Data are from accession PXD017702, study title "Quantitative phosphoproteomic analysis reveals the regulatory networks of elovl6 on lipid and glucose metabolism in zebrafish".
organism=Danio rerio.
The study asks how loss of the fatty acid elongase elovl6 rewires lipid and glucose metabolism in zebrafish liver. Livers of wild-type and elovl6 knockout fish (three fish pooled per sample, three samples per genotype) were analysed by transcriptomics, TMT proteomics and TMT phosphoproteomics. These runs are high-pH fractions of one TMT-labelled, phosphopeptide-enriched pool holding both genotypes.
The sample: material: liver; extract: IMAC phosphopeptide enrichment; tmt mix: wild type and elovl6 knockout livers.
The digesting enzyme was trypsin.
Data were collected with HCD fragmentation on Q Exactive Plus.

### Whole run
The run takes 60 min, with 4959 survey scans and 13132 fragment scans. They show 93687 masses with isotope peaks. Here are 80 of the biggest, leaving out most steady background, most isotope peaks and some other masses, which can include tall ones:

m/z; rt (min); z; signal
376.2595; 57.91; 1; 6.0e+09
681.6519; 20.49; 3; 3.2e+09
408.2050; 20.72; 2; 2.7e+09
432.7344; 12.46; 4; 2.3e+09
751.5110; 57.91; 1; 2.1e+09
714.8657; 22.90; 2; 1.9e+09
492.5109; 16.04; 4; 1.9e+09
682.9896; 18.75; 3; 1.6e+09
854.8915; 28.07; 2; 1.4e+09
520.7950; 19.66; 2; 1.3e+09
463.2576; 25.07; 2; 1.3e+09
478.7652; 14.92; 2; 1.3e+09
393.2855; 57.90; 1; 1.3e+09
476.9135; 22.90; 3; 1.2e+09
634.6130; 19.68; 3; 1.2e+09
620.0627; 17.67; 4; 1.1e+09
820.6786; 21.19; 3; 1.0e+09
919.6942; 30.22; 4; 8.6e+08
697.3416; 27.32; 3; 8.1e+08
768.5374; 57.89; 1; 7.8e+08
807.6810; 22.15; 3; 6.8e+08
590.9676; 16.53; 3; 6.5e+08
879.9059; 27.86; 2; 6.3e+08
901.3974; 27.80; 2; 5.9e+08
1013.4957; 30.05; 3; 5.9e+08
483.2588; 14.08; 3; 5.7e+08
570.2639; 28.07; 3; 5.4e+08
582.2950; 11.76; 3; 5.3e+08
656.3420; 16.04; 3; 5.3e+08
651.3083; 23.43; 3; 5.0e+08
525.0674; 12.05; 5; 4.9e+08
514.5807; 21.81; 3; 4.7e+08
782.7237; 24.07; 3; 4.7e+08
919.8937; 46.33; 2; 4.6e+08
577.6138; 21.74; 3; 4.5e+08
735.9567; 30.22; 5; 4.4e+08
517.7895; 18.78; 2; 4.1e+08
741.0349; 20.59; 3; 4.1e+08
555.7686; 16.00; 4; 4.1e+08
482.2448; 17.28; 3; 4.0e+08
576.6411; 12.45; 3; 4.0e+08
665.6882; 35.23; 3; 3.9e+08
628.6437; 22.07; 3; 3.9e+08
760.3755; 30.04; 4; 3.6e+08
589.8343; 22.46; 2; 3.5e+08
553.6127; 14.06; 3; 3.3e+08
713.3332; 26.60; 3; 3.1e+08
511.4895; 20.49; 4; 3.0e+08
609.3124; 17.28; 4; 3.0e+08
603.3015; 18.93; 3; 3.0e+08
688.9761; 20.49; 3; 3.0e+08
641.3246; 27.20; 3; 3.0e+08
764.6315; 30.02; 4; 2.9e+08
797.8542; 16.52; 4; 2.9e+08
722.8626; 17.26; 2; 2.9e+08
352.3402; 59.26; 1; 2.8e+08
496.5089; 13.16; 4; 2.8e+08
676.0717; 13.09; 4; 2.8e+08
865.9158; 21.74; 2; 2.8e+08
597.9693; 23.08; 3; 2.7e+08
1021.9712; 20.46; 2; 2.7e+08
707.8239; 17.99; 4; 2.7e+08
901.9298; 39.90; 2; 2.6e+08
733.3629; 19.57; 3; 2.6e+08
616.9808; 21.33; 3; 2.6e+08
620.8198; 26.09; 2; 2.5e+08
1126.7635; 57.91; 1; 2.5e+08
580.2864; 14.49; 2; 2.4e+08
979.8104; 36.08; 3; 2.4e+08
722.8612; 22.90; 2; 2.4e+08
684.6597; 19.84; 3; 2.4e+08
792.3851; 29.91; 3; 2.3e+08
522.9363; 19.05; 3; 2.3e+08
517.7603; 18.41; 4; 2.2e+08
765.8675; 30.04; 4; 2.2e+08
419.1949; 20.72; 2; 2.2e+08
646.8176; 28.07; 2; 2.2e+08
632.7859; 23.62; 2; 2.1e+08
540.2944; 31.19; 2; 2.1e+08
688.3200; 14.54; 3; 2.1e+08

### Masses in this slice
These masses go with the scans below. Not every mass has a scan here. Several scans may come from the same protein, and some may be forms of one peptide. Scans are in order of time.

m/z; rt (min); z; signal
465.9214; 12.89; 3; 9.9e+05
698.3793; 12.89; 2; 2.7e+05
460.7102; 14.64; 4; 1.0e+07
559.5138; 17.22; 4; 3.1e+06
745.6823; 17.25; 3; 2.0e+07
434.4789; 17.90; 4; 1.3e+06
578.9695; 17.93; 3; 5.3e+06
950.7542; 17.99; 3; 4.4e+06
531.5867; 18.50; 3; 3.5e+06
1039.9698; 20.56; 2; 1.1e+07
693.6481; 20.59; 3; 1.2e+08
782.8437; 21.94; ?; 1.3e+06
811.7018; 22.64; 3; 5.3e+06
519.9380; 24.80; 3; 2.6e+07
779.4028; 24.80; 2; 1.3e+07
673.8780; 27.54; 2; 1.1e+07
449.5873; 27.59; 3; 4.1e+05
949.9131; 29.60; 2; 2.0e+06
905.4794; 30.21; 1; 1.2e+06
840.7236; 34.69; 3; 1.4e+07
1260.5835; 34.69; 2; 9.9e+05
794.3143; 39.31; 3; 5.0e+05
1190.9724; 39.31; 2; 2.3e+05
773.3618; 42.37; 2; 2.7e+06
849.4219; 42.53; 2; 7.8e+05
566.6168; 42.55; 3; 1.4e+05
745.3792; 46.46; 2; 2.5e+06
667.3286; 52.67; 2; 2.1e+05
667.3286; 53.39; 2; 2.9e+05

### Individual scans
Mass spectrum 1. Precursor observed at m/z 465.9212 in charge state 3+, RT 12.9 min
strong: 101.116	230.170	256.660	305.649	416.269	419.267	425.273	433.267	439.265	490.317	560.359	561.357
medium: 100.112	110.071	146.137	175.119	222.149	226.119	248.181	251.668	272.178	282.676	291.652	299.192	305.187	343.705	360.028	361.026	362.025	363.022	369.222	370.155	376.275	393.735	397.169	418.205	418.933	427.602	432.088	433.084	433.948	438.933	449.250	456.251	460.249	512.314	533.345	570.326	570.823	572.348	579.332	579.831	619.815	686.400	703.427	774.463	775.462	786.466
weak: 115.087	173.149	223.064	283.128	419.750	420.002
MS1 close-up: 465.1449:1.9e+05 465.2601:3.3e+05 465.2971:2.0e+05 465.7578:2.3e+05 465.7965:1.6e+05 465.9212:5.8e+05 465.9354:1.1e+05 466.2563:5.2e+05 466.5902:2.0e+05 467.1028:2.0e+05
What each peak is: 376.275 = y1 +K(tmt), 490.317 = y3 +GG, 561.357 = y4 +A, 786.466 = y6 +PQ, 393.735 = y6^2+, 222.149 = b2^2+ +(tmt)-GR, 305.649 = b3^2+ +S(ph), 418.205 = b5^2+ +PQ, 416.269 = y2-17, 512.314 = b3-98, 256.660 = b3-98^2+, 305.187 = b4-98^2+, 460.249 = precursor-17^3+, 230.170 = intact tag
Call: (tmt)-GRS(ph)PQAGGK(tmt) - 98%

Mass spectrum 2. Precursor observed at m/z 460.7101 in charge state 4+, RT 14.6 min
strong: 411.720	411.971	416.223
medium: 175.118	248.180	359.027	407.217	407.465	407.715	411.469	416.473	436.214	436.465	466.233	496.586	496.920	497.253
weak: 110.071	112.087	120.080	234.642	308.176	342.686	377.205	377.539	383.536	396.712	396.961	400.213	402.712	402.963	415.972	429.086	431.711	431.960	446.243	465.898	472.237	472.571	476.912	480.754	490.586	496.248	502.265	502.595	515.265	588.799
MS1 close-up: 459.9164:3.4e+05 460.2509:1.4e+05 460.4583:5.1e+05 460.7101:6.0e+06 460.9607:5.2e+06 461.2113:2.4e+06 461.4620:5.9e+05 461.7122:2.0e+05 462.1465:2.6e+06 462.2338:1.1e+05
What each peak is: -
Call: unidentified

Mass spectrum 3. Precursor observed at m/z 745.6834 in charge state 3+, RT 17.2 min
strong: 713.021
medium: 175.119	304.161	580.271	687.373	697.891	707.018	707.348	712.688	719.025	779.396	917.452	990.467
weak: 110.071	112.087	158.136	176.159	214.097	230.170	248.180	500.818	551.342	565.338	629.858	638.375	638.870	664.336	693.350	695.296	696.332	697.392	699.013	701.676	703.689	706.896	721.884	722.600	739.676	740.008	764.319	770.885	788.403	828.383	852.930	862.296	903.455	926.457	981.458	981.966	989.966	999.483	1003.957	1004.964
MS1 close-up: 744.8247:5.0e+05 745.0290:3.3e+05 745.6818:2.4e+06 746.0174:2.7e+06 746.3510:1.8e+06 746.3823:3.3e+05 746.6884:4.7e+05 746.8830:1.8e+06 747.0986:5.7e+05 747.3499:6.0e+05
What each peak is: 175.119 = y1 +R, 304.161 = y2 +E, 580.271 = y4 +FE, 695.296 = y5 +D, 862.296 = y6 +S(ph), 500.818 = b4^2+, 565.338 = b5^2+ +E, 629.858 = b6^2+ +E, 687.373 = b7^2+ +D, 828.383 = b9^2+ +S(ph)D, 764.319 = y6-98, 721.884 = b8-98^2+, 779.396 = b9-98^2+, 852.930 = b10-98^2+, 917.452 = b11-98^2+, 981.966 = b12-98^2+, 713.021 = precursor-98^3+, 739.676 = precursor-18^3+, 740.008 = precursor-17^3+, 112.087 = imm R-17, 230.170 = intact tag
Call: (tmt)-RK(tmt)QEEEDS(ph)DFEER - 99%

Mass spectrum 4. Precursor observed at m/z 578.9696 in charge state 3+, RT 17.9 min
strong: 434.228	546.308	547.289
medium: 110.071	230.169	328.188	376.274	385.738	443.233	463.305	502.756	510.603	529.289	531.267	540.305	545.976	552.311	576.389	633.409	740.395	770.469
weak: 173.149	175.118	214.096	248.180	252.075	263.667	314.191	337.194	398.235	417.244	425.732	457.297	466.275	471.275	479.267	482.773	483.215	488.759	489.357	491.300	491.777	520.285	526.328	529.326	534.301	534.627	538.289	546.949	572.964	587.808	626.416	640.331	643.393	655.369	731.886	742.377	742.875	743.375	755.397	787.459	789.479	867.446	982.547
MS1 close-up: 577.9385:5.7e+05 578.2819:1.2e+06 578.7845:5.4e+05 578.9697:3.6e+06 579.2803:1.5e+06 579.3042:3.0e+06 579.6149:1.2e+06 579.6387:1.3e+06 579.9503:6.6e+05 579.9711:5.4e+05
What each peak is: 376.274 = y1 +K(tmt), 463.305 = y2 +S, 576.389 = y3 +L, 633.409 = y4 +G, 770.469 = y5 +H, 385.738 = y5^2+, 982.547 = y7 +PD, 491.777 = y7^2+, 483.215 = b6^2+, 482.773 = y7-18^2+, 547.289 = y8-18^2+, 526.328 = b3-98, 263.667 = b3-98^2+, 655.369 = b4-98, 328.188 = b4-98^2+, 867.446 = b6-98, 434.228 = b6-98^2+, 502.756 = b7-98^2+, 531.267 = b8-98^2+, 587.808 = b9-98^2+, 546.308 = precursor-98^3+, 572.964 = precursor-18^3+, 110.071 = imm H, 230.169 = intact tag
Call: (tmt)-RAS(ph)EPDHGLSK(tmt) - 99%

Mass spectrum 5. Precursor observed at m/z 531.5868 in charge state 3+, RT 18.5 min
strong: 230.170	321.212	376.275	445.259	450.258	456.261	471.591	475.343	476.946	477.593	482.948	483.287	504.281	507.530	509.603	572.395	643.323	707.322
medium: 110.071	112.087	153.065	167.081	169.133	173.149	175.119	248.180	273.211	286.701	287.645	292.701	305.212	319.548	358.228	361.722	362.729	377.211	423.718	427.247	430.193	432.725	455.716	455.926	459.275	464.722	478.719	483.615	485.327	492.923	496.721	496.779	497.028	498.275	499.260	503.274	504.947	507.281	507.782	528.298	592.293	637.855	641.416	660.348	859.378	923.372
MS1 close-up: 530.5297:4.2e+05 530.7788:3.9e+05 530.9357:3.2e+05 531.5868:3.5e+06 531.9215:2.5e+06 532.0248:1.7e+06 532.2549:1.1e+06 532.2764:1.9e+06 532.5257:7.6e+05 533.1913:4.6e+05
What each peak is: 376.275 = y1 +K(tmt), 475.343 = y2 +V, 572.395 = y3 +P, 286.701 = y3^2+, 358.228 = b1 +(tmt)-Q, 445.259 = b2 +S, 592.293 = b3 +M(ox), 707.322 = b4 +D, 641.416 = y4-98, 321.212 = y4-98^2+, 427.247 = b2-18, 528.298 = b3-64, 643.323 = b4-64, 923.372 = b6-98, 230.170 = intact tag
Call: (tmt)-QSM(ox)DM(ox)S(ph)PVK(tmt) - 99%

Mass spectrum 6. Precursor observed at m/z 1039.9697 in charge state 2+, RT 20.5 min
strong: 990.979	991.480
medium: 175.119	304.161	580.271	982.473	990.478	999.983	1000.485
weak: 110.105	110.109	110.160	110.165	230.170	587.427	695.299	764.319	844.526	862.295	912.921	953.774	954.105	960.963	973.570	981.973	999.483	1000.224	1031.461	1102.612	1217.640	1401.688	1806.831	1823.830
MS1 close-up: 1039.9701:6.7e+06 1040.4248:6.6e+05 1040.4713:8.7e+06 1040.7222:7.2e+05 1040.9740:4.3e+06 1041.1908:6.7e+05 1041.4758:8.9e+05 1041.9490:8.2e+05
Against scan 3, the neutral mass is about 156.10 Da lighter. The peaks in common include that scan's y1, y2, y4, y5 and y6.
What each peak is: 175.119 = y1 +R, 304.161 = y2 +E, 580.271 = y4 +FE, 695.299 = y5 +D, 862.295 = y6 +S(ph), 587.427 = b1 +(tmt)-K(tmt), 844.526 = b3 +QE, 973.570 = b4 +E, 1102.612 = b5 +E, 1217.640 = b6 +D, 764.319 = y6-98, 1401.688 = b8-98, 1806.831 = b11-98, 990.979 = precursor-98^2+, 1031.461 = precursor-17^2+, 230.170 = intact tag, 991.480 = precursor-98^2+ isotope
Call: (tmt)-K(tmt)QEEEDS(ph)DFEER - 99%

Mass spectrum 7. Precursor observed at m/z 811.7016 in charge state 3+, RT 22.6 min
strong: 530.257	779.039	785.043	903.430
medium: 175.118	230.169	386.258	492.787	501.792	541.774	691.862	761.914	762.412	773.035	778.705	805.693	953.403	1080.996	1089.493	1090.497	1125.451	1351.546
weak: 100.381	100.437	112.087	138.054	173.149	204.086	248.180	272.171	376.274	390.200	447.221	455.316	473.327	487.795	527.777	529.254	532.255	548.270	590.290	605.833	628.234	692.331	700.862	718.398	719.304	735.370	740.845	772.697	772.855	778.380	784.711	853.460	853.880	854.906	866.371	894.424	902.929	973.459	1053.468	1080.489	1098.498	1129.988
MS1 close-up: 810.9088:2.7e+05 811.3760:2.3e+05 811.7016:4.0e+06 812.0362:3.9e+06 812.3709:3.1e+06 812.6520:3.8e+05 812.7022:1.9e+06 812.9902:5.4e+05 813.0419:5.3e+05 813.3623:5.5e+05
What each peak is: 175.118 = y1 +R, 719.304 = y9, 866.371 = y10 +F, 953.403 = y11 +S, 1125.451 = y13 +GD, 1351.546 = y15 +PE, 854.906 = y16^2+ +K(tmt), 903.430 = y17^2+ +P, 390.200 = b1 +(tmt)-C(cam), 447.221 = b2 +G, 628.234 = b3 +T(ph), 541.774 = b5^2+ +PK(tmt), 740.845 = b9^2+, 1129.988 = b19^2+, 894.424 = y17-18^2+, 973.459 = y19-98^2+, 530.257 = b3-98, 492.787 = b5-98^2+, 605.833 = b7-98^2+, 691.862 = b9-98^2+, 735.370 = b10-98^2+, 1080.996 = b19-98^2+, 779.039 = precursor-98^3+, 805.693 = precursor-18^3+, 455.316 = int(PK(tmt)), 853.460 = int(PK(tmt)PEGD), 112.087 = imm R-17, 230.169 = intact tag
Call: (tmt)-C(cam)GT(ph)PK(tmt)PEGDSFGGGGGGSDR - 99%

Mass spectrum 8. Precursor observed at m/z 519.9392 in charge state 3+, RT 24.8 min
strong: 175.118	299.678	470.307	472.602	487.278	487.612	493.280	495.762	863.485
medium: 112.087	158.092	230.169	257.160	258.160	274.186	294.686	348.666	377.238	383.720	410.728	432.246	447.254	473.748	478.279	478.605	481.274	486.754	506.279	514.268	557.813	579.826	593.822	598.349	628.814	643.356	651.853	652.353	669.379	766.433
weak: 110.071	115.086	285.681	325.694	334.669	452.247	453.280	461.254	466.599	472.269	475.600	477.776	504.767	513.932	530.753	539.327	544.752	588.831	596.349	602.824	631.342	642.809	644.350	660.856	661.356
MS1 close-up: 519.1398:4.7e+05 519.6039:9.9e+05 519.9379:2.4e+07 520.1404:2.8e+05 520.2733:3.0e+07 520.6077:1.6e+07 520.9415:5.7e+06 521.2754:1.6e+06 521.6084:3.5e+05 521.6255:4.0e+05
What each peak is: 175.118 = y1 +R, 274.186 = y2 +V, 470.307 = y4 +PV, 377.238 = b1 +(tmt)-F, 506.279 = b2 +E, 410.728 = b5^2+ +TGR, 461.254 = b6^2+ +T, 544.752 = b7^2+ +S(ph), 642.809 = b9^2+ +PV, 158.092 = y1-17, 257.160 = y2-17, 453.280 = y4-17, 539.327 = y5-98, 477.776 = y9-98^2+, 452.247 = b6-18^2+, 495.762 = b7-98^2+, 593.822 = b9-98^2+, 643.356 = b10-98^2+, 487.278 = precursor-98^3+, 513.932 = precursor-18^3+, 112.087 = imm R-17, 230.169 = intact tag, 487.612 = precursor-98^3+ isotope, 514.268 = precursor-18^3+ isotope
Call: (tmt)-FETGRTS(ph)PVVR - 95%

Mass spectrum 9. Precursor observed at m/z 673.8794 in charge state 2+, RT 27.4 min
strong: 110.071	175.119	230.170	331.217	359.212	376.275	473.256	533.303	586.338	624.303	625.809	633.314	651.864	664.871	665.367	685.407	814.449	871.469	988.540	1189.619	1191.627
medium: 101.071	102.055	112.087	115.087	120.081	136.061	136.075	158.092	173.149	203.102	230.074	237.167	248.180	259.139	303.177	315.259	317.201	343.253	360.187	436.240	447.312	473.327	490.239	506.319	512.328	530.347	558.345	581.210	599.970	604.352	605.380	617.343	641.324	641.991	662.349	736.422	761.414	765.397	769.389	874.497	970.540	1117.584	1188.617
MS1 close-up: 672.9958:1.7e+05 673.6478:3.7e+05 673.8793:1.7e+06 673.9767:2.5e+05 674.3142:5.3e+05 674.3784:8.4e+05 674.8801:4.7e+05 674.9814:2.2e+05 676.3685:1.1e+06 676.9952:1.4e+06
What each peak is: 175.119 = y1 +R, 533.303 = y5, 662.349 = y6 +E, 761.414 = y7 +V, 874.497 = y8 +I, 988.540 = y9 +N, 359.212 = b1 +(tmt)-E, 473.256 = b2 +N, 586.338 = b3 +I, 685.407 = b4 +V, 814.449 = b5 +E, 871.469 = b6 +G, 970.540 = b7 +V, 158.092 = y1-17, 259.139 = y2-17, 360.187 = y3-17, 331.217 = a1, 558.345 = a3, 664.871 = precursor-18^2+, 665.367 = precursor-17^2+, 203.102 = int(TT), 102.055 = imm E, 112.087 = imm R-17, 230.170 = intact tag
Call: (tmt)-ENIVEGVTTR - 99%

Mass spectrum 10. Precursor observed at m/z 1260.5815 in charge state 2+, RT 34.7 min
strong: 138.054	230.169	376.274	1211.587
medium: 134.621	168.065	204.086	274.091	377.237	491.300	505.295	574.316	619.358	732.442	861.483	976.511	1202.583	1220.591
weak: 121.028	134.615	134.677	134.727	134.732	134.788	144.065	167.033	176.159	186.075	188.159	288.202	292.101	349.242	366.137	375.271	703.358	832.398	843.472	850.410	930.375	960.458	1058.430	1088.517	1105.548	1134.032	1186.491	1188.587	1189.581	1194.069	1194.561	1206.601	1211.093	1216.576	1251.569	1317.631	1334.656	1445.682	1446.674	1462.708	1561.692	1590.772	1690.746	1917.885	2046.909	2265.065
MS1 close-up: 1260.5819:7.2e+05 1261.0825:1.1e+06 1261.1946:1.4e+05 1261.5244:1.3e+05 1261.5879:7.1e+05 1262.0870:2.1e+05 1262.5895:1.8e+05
What each peak is: 376.274 = y1 +K(tmt), 491.300 = y2 +D, 619.358 = y3 +Q, 732.442 = y4 +L, 861.483 = y5 +E, 976.511 = y6 +D, 1105.548 = y7 +E, 1206.601 = y8 +T, 1334.656 = y9 +Q, 1462.708 = y10 +Q, 1590.772 = y11 +Q, 377.237 = b1 +(tmt)-F, 505.295 = b2 +Q, 930.375 = b5 +S(ph)EE, 1058.430 = b6 +Q, 1186.491 = b7 +Q, 843.472 = y5-18, 1188.587 = y8-18, 1189.581 = y8-17, 1445.682 = y10-17, 1917.885 = y14-98, 574.316 = b3-98, 703.358 = b4-98, 832.398 = b5-98, 960.458 = b6-98, 1088.517 = b7-98, 1216.576 = b8-98, 1317.631 = b9-98, 1446.674 = b10-98, 1561.692 = b11-98, 2046.909 = b15-98, 349.242 = a1, 1211.587 = precursor-98^2+, 1251.569 = precursor-18^2+, 230.169 = intact tag
Call: (tmt)-FQS(ph)EEQQQTEDELQDK(tmt) - 99%

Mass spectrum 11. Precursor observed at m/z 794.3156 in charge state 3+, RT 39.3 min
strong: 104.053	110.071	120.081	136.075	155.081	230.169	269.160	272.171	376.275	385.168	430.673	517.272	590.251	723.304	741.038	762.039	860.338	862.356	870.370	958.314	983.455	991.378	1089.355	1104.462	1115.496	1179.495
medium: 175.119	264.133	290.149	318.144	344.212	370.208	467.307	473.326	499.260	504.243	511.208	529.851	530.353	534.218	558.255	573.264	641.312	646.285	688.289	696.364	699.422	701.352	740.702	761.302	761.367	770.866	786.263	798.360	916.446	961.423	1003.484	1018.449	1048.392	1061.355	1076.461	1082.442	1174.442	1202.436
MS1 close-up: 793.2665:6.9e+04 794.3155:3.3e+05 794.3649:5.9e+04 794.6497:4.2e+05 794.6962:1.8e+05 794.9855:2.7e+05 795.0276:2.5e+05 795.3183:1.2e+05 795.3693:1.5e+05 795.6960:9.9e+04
What each peak is: 269.160 = y2 +HI, 370.208 = y3 +T, 646.285 = y5 +M(ox)E, 862.356 = y7 +TD, 1082.442 = y9 +GY, 1179.495 = y10 +P, 590.251 = y10^2+, 344.212 = b1 +(tmt)-N, 504.243 = b2 +C(cam), 786.263 = b4 +S(ph)N(deam), 958.314 = b6 +GD, 1089.355 = b7 +M, 1202.436 = b8 +L, 798.360 = y7-64, 961.423 = y8-64, 1018.449 = y9-64, 1115.496 = y10-64, 558.255 = y10-64^2+, 573.264 = b3-98, 688.289 = b4-98, 860.338 = b6-98, 991.378 = b7-98, 1104.462 = b8-98, 1061.355 = a7, 1174.442 = a8, 155.081 = int(PG), 318.144 = int(PGY), 534.218 = int(PGYTD), 104.053 = imm M, 110.071 = imm H, 136.075 = imm Y, 230.169 = intact tag
Call: (tmt)-NC(cam)S(ph)N(deam)GDMLPGYTDM(ox)ETHI - 90%

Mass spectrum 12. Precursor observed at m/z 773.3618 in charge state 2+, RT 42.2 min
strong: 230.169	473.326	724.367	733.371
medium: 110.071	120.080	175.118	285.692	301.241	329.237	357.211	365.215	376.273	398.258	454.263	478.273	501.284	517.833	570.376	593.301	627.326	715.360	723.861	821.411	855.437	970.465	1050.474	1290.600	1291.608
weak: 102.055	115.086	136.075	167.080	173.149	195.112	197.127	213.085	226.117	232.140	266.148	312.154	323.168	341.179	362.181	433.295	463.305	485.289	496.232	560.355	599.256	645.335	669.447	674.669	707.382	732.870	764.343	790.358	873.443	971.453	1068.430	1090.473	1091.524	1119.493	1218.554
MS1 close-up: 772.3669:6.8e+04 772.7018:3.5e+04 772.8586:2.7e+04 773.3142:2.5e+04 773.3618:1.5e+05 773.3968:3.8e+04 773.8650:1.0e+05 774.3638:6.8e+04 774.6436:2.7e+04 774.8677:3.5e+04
What each peak is: 175.118 = y1 +R, 232.140 = y2 +G, 478.273 = y4 +VF, 593.301 = y5 +D, 821.411 = y7 +ID, 1050.474 = y10 +GGD, 329.237 = b1 +(tmt)-V, 496.232 = b2 +S(ph), 1068.430 = b8, 362.181 = y3-17, 1119.493 = y11-98, 398.258 = b2-98, 627.326 = b5-98, 855.437 = b7-98, 970.465 = b8-98, 301.241 = a1, 724.367 = precursor-98^2+, 764.343 = precursor-18^2+, 120.080 = imm F, 230.169 = intact tag
Call: (tmt)-VS(ph)GGDIDDVFGR - 99%

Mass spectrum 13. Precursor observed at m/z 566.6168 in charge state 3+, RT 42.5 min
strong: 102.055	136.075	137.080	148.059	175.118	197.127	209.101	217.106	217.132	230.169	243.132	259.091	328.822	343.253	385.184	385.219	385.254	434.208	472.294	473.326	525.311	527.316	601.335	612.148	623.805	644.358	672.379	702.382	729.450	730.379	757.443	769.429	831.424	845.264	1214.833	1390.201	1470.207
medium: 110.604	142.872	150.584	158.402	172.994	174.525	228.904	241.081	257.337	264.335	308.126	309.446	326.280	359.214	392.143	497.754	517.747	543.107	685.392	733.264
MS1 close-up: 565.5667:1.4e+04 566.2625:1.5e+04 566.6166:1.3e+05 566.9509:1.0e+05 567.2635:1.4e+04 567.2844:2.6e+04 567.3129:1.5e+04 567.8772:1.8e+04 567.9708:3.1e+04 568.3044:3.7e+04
What each peak is: 175.118 = y1 +R, 385.254 = y3 +PL, 434.208 = y7^2+, 343.253 = b1 +(tmt)-L, 472.294 = b2 +E, 601.335 = b3 +E, 730.379 = b4 +E, 831.424 = b5 +T, 525.311 = y5-98, 672.379 = y6-98, 769.429 = y7-98, 385.219 = y7-98^2+, 702.382 = a4, 102.055 = imm E, 230.169 = intact tag
Call: (tmt)-LEEETPFGT(ph)PLR - 99%

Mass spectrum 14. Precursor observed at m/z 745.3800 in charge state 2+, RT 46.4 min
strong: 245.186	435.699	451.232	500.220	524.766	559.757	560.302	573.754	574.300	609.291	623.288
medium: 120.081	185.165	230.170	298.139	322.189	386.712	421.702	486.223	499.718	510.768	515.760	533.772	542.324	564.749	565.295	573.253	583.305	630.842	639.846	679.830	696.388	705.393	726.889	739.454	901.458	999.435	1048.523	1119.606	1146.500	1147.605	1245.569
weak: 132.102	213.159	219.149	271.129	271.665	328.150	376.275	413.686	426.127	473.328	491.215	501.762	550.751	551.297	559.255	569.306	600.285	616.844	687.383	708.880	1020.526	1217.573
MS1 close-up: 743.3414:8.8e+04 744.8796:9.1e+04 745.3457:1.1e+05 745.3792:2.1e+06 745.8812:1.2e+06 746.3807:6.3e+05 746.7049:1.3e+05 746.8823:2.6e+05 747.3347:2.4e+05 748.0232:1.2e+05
What each peak is: 132.102 = y1 +L, 245.186 = y2 +L, 435.699 = b5^2+, 999.435 = b6 +E, 500.220 = b6^2+, 1146.500 = b7 +F, 573.754 = b7^2+, 1245.569 = b8 +V, 623.288 = b8^2+, 679.830 = b9^2+ +L, 542.324 = b3-98, 386.712 = b5-98^2+, 901.458 = b6-98, 451.232 = b6-98^2+, 491.215 = b6-18^2+, 1048.523 = b7-98, 524.766 = b7-98^2+, 564.749 = b7-18^2+, 574.300 = b8-98^2+, 630.842 = b9-98^2+, 1217.573 = a8, 696.388 = precursor-98^2+, 185.165 = int(VL-28), 213.159 = int(VL), 120.081 = imm F, 230.170 = intact tag
Call: (tmt)-RSS(ph)TEEFVLL - 50%; (tmt)-RS(ph)STEEFVLL - 40%; (tmt)-RSST(ph)EEFVLL - 5%

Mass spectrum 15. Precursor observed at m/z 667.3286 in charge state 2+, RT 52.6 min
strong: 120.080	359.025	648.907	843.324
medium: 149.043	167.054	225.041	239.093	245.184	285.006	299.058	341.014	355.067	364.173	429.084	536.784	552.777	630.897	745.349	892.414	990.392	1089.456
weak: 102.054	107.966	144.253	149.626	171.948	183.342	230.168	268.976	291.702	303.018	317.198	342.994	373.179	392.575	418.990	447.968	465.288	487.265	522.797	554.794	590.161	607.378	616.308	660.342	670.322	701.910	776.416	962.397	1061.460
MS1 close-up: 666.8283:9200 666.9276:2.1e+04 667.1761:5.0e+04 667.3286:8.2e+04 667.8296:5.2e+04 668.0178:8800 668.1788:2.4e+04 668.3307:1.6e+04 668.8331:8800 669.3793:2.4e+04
What each peak is: 245.184 = y2 +LL, 317.198 = b1 +(tmt)-S, 843.324 = b5, 990.392 = b6 +F, 1089.456 = b7 +V, 487.265 = b3-98, 616.308 = b4-98, 745.349 = b5-98, 892.414 = b6-98, 962.397 = a6, 1061.460 = a7, 102.054 = imm E, 120.080 = imm F, 230.168 = intact tag
Call: (tmt)-SS(ph)TEEFVLL - 60%; (tmt)-SST(ph)EEFVLL - 40%

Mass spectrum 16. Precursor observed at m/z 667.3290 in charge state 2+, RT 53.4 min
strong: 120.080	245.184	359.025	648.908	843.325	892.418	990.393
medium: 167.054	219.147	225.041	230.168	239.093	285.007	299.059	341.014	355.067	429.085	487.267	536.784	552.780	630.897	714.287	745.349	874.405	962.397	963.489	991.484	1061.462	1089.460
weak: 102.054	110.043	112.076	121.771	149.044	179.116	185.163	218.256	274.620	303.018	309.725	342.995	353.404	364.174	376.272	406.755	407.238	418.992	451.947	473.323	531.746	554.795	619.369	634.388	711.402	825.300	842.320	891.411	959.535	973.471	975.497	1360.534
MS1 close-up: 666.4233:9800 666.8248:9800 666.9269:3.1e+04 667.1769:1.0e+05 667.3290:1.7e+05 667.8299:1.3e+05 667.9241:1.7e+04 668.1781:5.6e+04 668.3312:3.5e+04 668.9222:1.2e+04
What each peak is: 245.184 = y2 +LL, 714.287 = b4, 843.325 = b5 +E, 990.393 = b6 +F, 1089.460 = b7 +V, 487.267 = b3-98, 745.349 = b5-98, 892.418 = b6-98, 991.484 = b7-98, 962.397 = a6, 1061.462 = a7, 102.054 = imm E, 120.080 = imm F, 230.168 = intact tag
Call: (tmt)-SS(ph)TEEFVLL - 50%; (tmt)-SST(ph)EEFVLL - 35%; (tmt)-S(ph)STEEFVLL - 15%

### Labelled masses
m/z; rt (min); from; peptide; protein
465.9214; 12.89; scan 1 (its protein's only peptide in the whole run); (tmt)-GRS(ph)PQAGGK(tmt); cebpb (rests on one peptide)
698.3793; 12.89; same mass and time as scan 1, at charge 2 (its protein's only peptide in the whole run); (tmt)-GRS(ph)PQAGGK(tmt); cebpb (rests on one peptide)
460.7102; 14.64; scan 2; unknown; -
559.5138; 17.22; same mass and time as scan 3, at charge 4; (tmt)-RK(tmt)QEEEDS(ph)DFEER; top1b
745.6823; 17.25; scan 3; (tmt)-RK(tmt)QEEEDS(ph)DFEER; top1b
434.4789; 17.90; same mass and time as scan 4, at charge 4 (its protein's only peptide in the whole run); (tmt)-RAS(ph)EPDHGLSK(tmt); tmcc1b (rests on one peptide)
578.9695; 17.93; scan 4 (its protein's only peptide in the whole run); (tmt)-RAS(ph)EPDHGLSK(tmt); tmcc1b (rests on one peptide)
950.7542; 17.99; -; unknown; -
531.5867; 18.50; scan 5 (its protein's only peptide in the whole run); (tmt)-QSM(ox)DM(ox)S(ph)PVK(tmt); dhx8 (rests on one peptide)
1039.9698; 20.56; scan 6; (tmt)-K(tmt)QEEEDS(ph)DFEER; top1b
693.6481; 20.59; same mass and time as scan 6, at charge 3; (tmt)-K(tmt)QEEEDS(ph)DFEER; top1b
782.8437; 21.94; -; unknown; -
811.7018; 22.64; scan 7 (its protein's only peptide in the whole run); (tmt)-C(cam)GT(ph)PK(tmt)PEGDSFGGGGGGSDR; taf15 (rests on one peptide)
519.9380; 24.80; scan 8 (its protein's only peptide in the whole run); (tmt)-FETGRTS(ph)PVVR; trim3b (rests on one peptide)
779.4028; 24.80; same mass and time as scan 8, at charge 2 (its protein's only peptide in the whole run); (tmt)-FETGRTS(ph)PVVR; trim3b (rests on one peptide)
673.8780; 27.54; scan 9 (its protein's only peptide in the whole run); (tmt)-ENIVEGVTTR; prkcaa (rests on one peptide)
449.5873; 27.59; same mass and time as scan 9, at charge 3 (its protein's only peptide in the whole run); (tmt)-ENIVEGVTTR; prkcaa (rests on one peptide)
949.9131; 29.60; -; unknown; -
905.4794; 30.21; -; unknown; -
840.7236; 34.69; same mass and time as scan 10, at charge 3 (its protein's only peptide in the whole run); (tmt)-FQS(ph)EEQQQTEDELQDK(tmt); CSN2 of Bos taurus, a contaminant (rests on one peptide)
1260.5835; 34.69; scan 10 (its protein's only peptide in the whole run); (tmt)-FQS(ph)EEQQQTEDELQDK(tmt); CSN2 of Bos taurus, a contaminant (rests on one peptide)
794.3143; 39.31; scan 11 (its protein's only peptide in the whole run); (tmt)-NC(cam)S(ph)N(deam)GDMLPGYTDM(ox)ETHI; slc16a2 (rests on one peptide)
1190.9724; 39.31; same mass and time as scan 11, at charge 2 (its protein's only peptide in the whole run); (tmt)-NC(cam)S(ph)N(deam)GDMLPGYTDM(ox)ETHI; slc16a2 (rests on one peptide)
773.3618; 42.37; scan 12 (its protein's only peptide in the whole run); (tmt)-VS(ph)GGDIDDVFGR; stx7l (rests on one peptide)
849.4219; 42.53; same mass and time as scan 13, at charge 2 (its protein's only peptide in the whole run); (tmt)-LEEETPFGT(ph)PLR; kat6a (rests on one peptide)
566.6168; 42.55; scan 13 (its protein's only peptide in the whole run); (tmt)-LEEETPFGT(ph)PLR; kat6a (rests on one peptide)
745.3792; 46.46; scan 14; (tmt)-RSS(ph)TEEFVLL (site uncertain); atg4db
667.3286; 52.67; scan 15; (tmt)-SS(ph)TEEFVLL (site uncertain); atg4db
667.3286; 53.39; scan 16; (tmt)-SS(ph)TEEFVLL (site uncertain); atg4db

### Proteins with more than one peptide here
- Scans 3 and 6: 2 peptides of DNA topoisomerase I (top1b, A0A8M1RL46). These scans cover residues 146-158 of its 751 residues.
- Scans 14, 15 and 16: 2 peptides of Cysteine protease atg4da-like (atg4db, A0AC58J0Y5). These scans cover residues 451-460 of its 460 residues.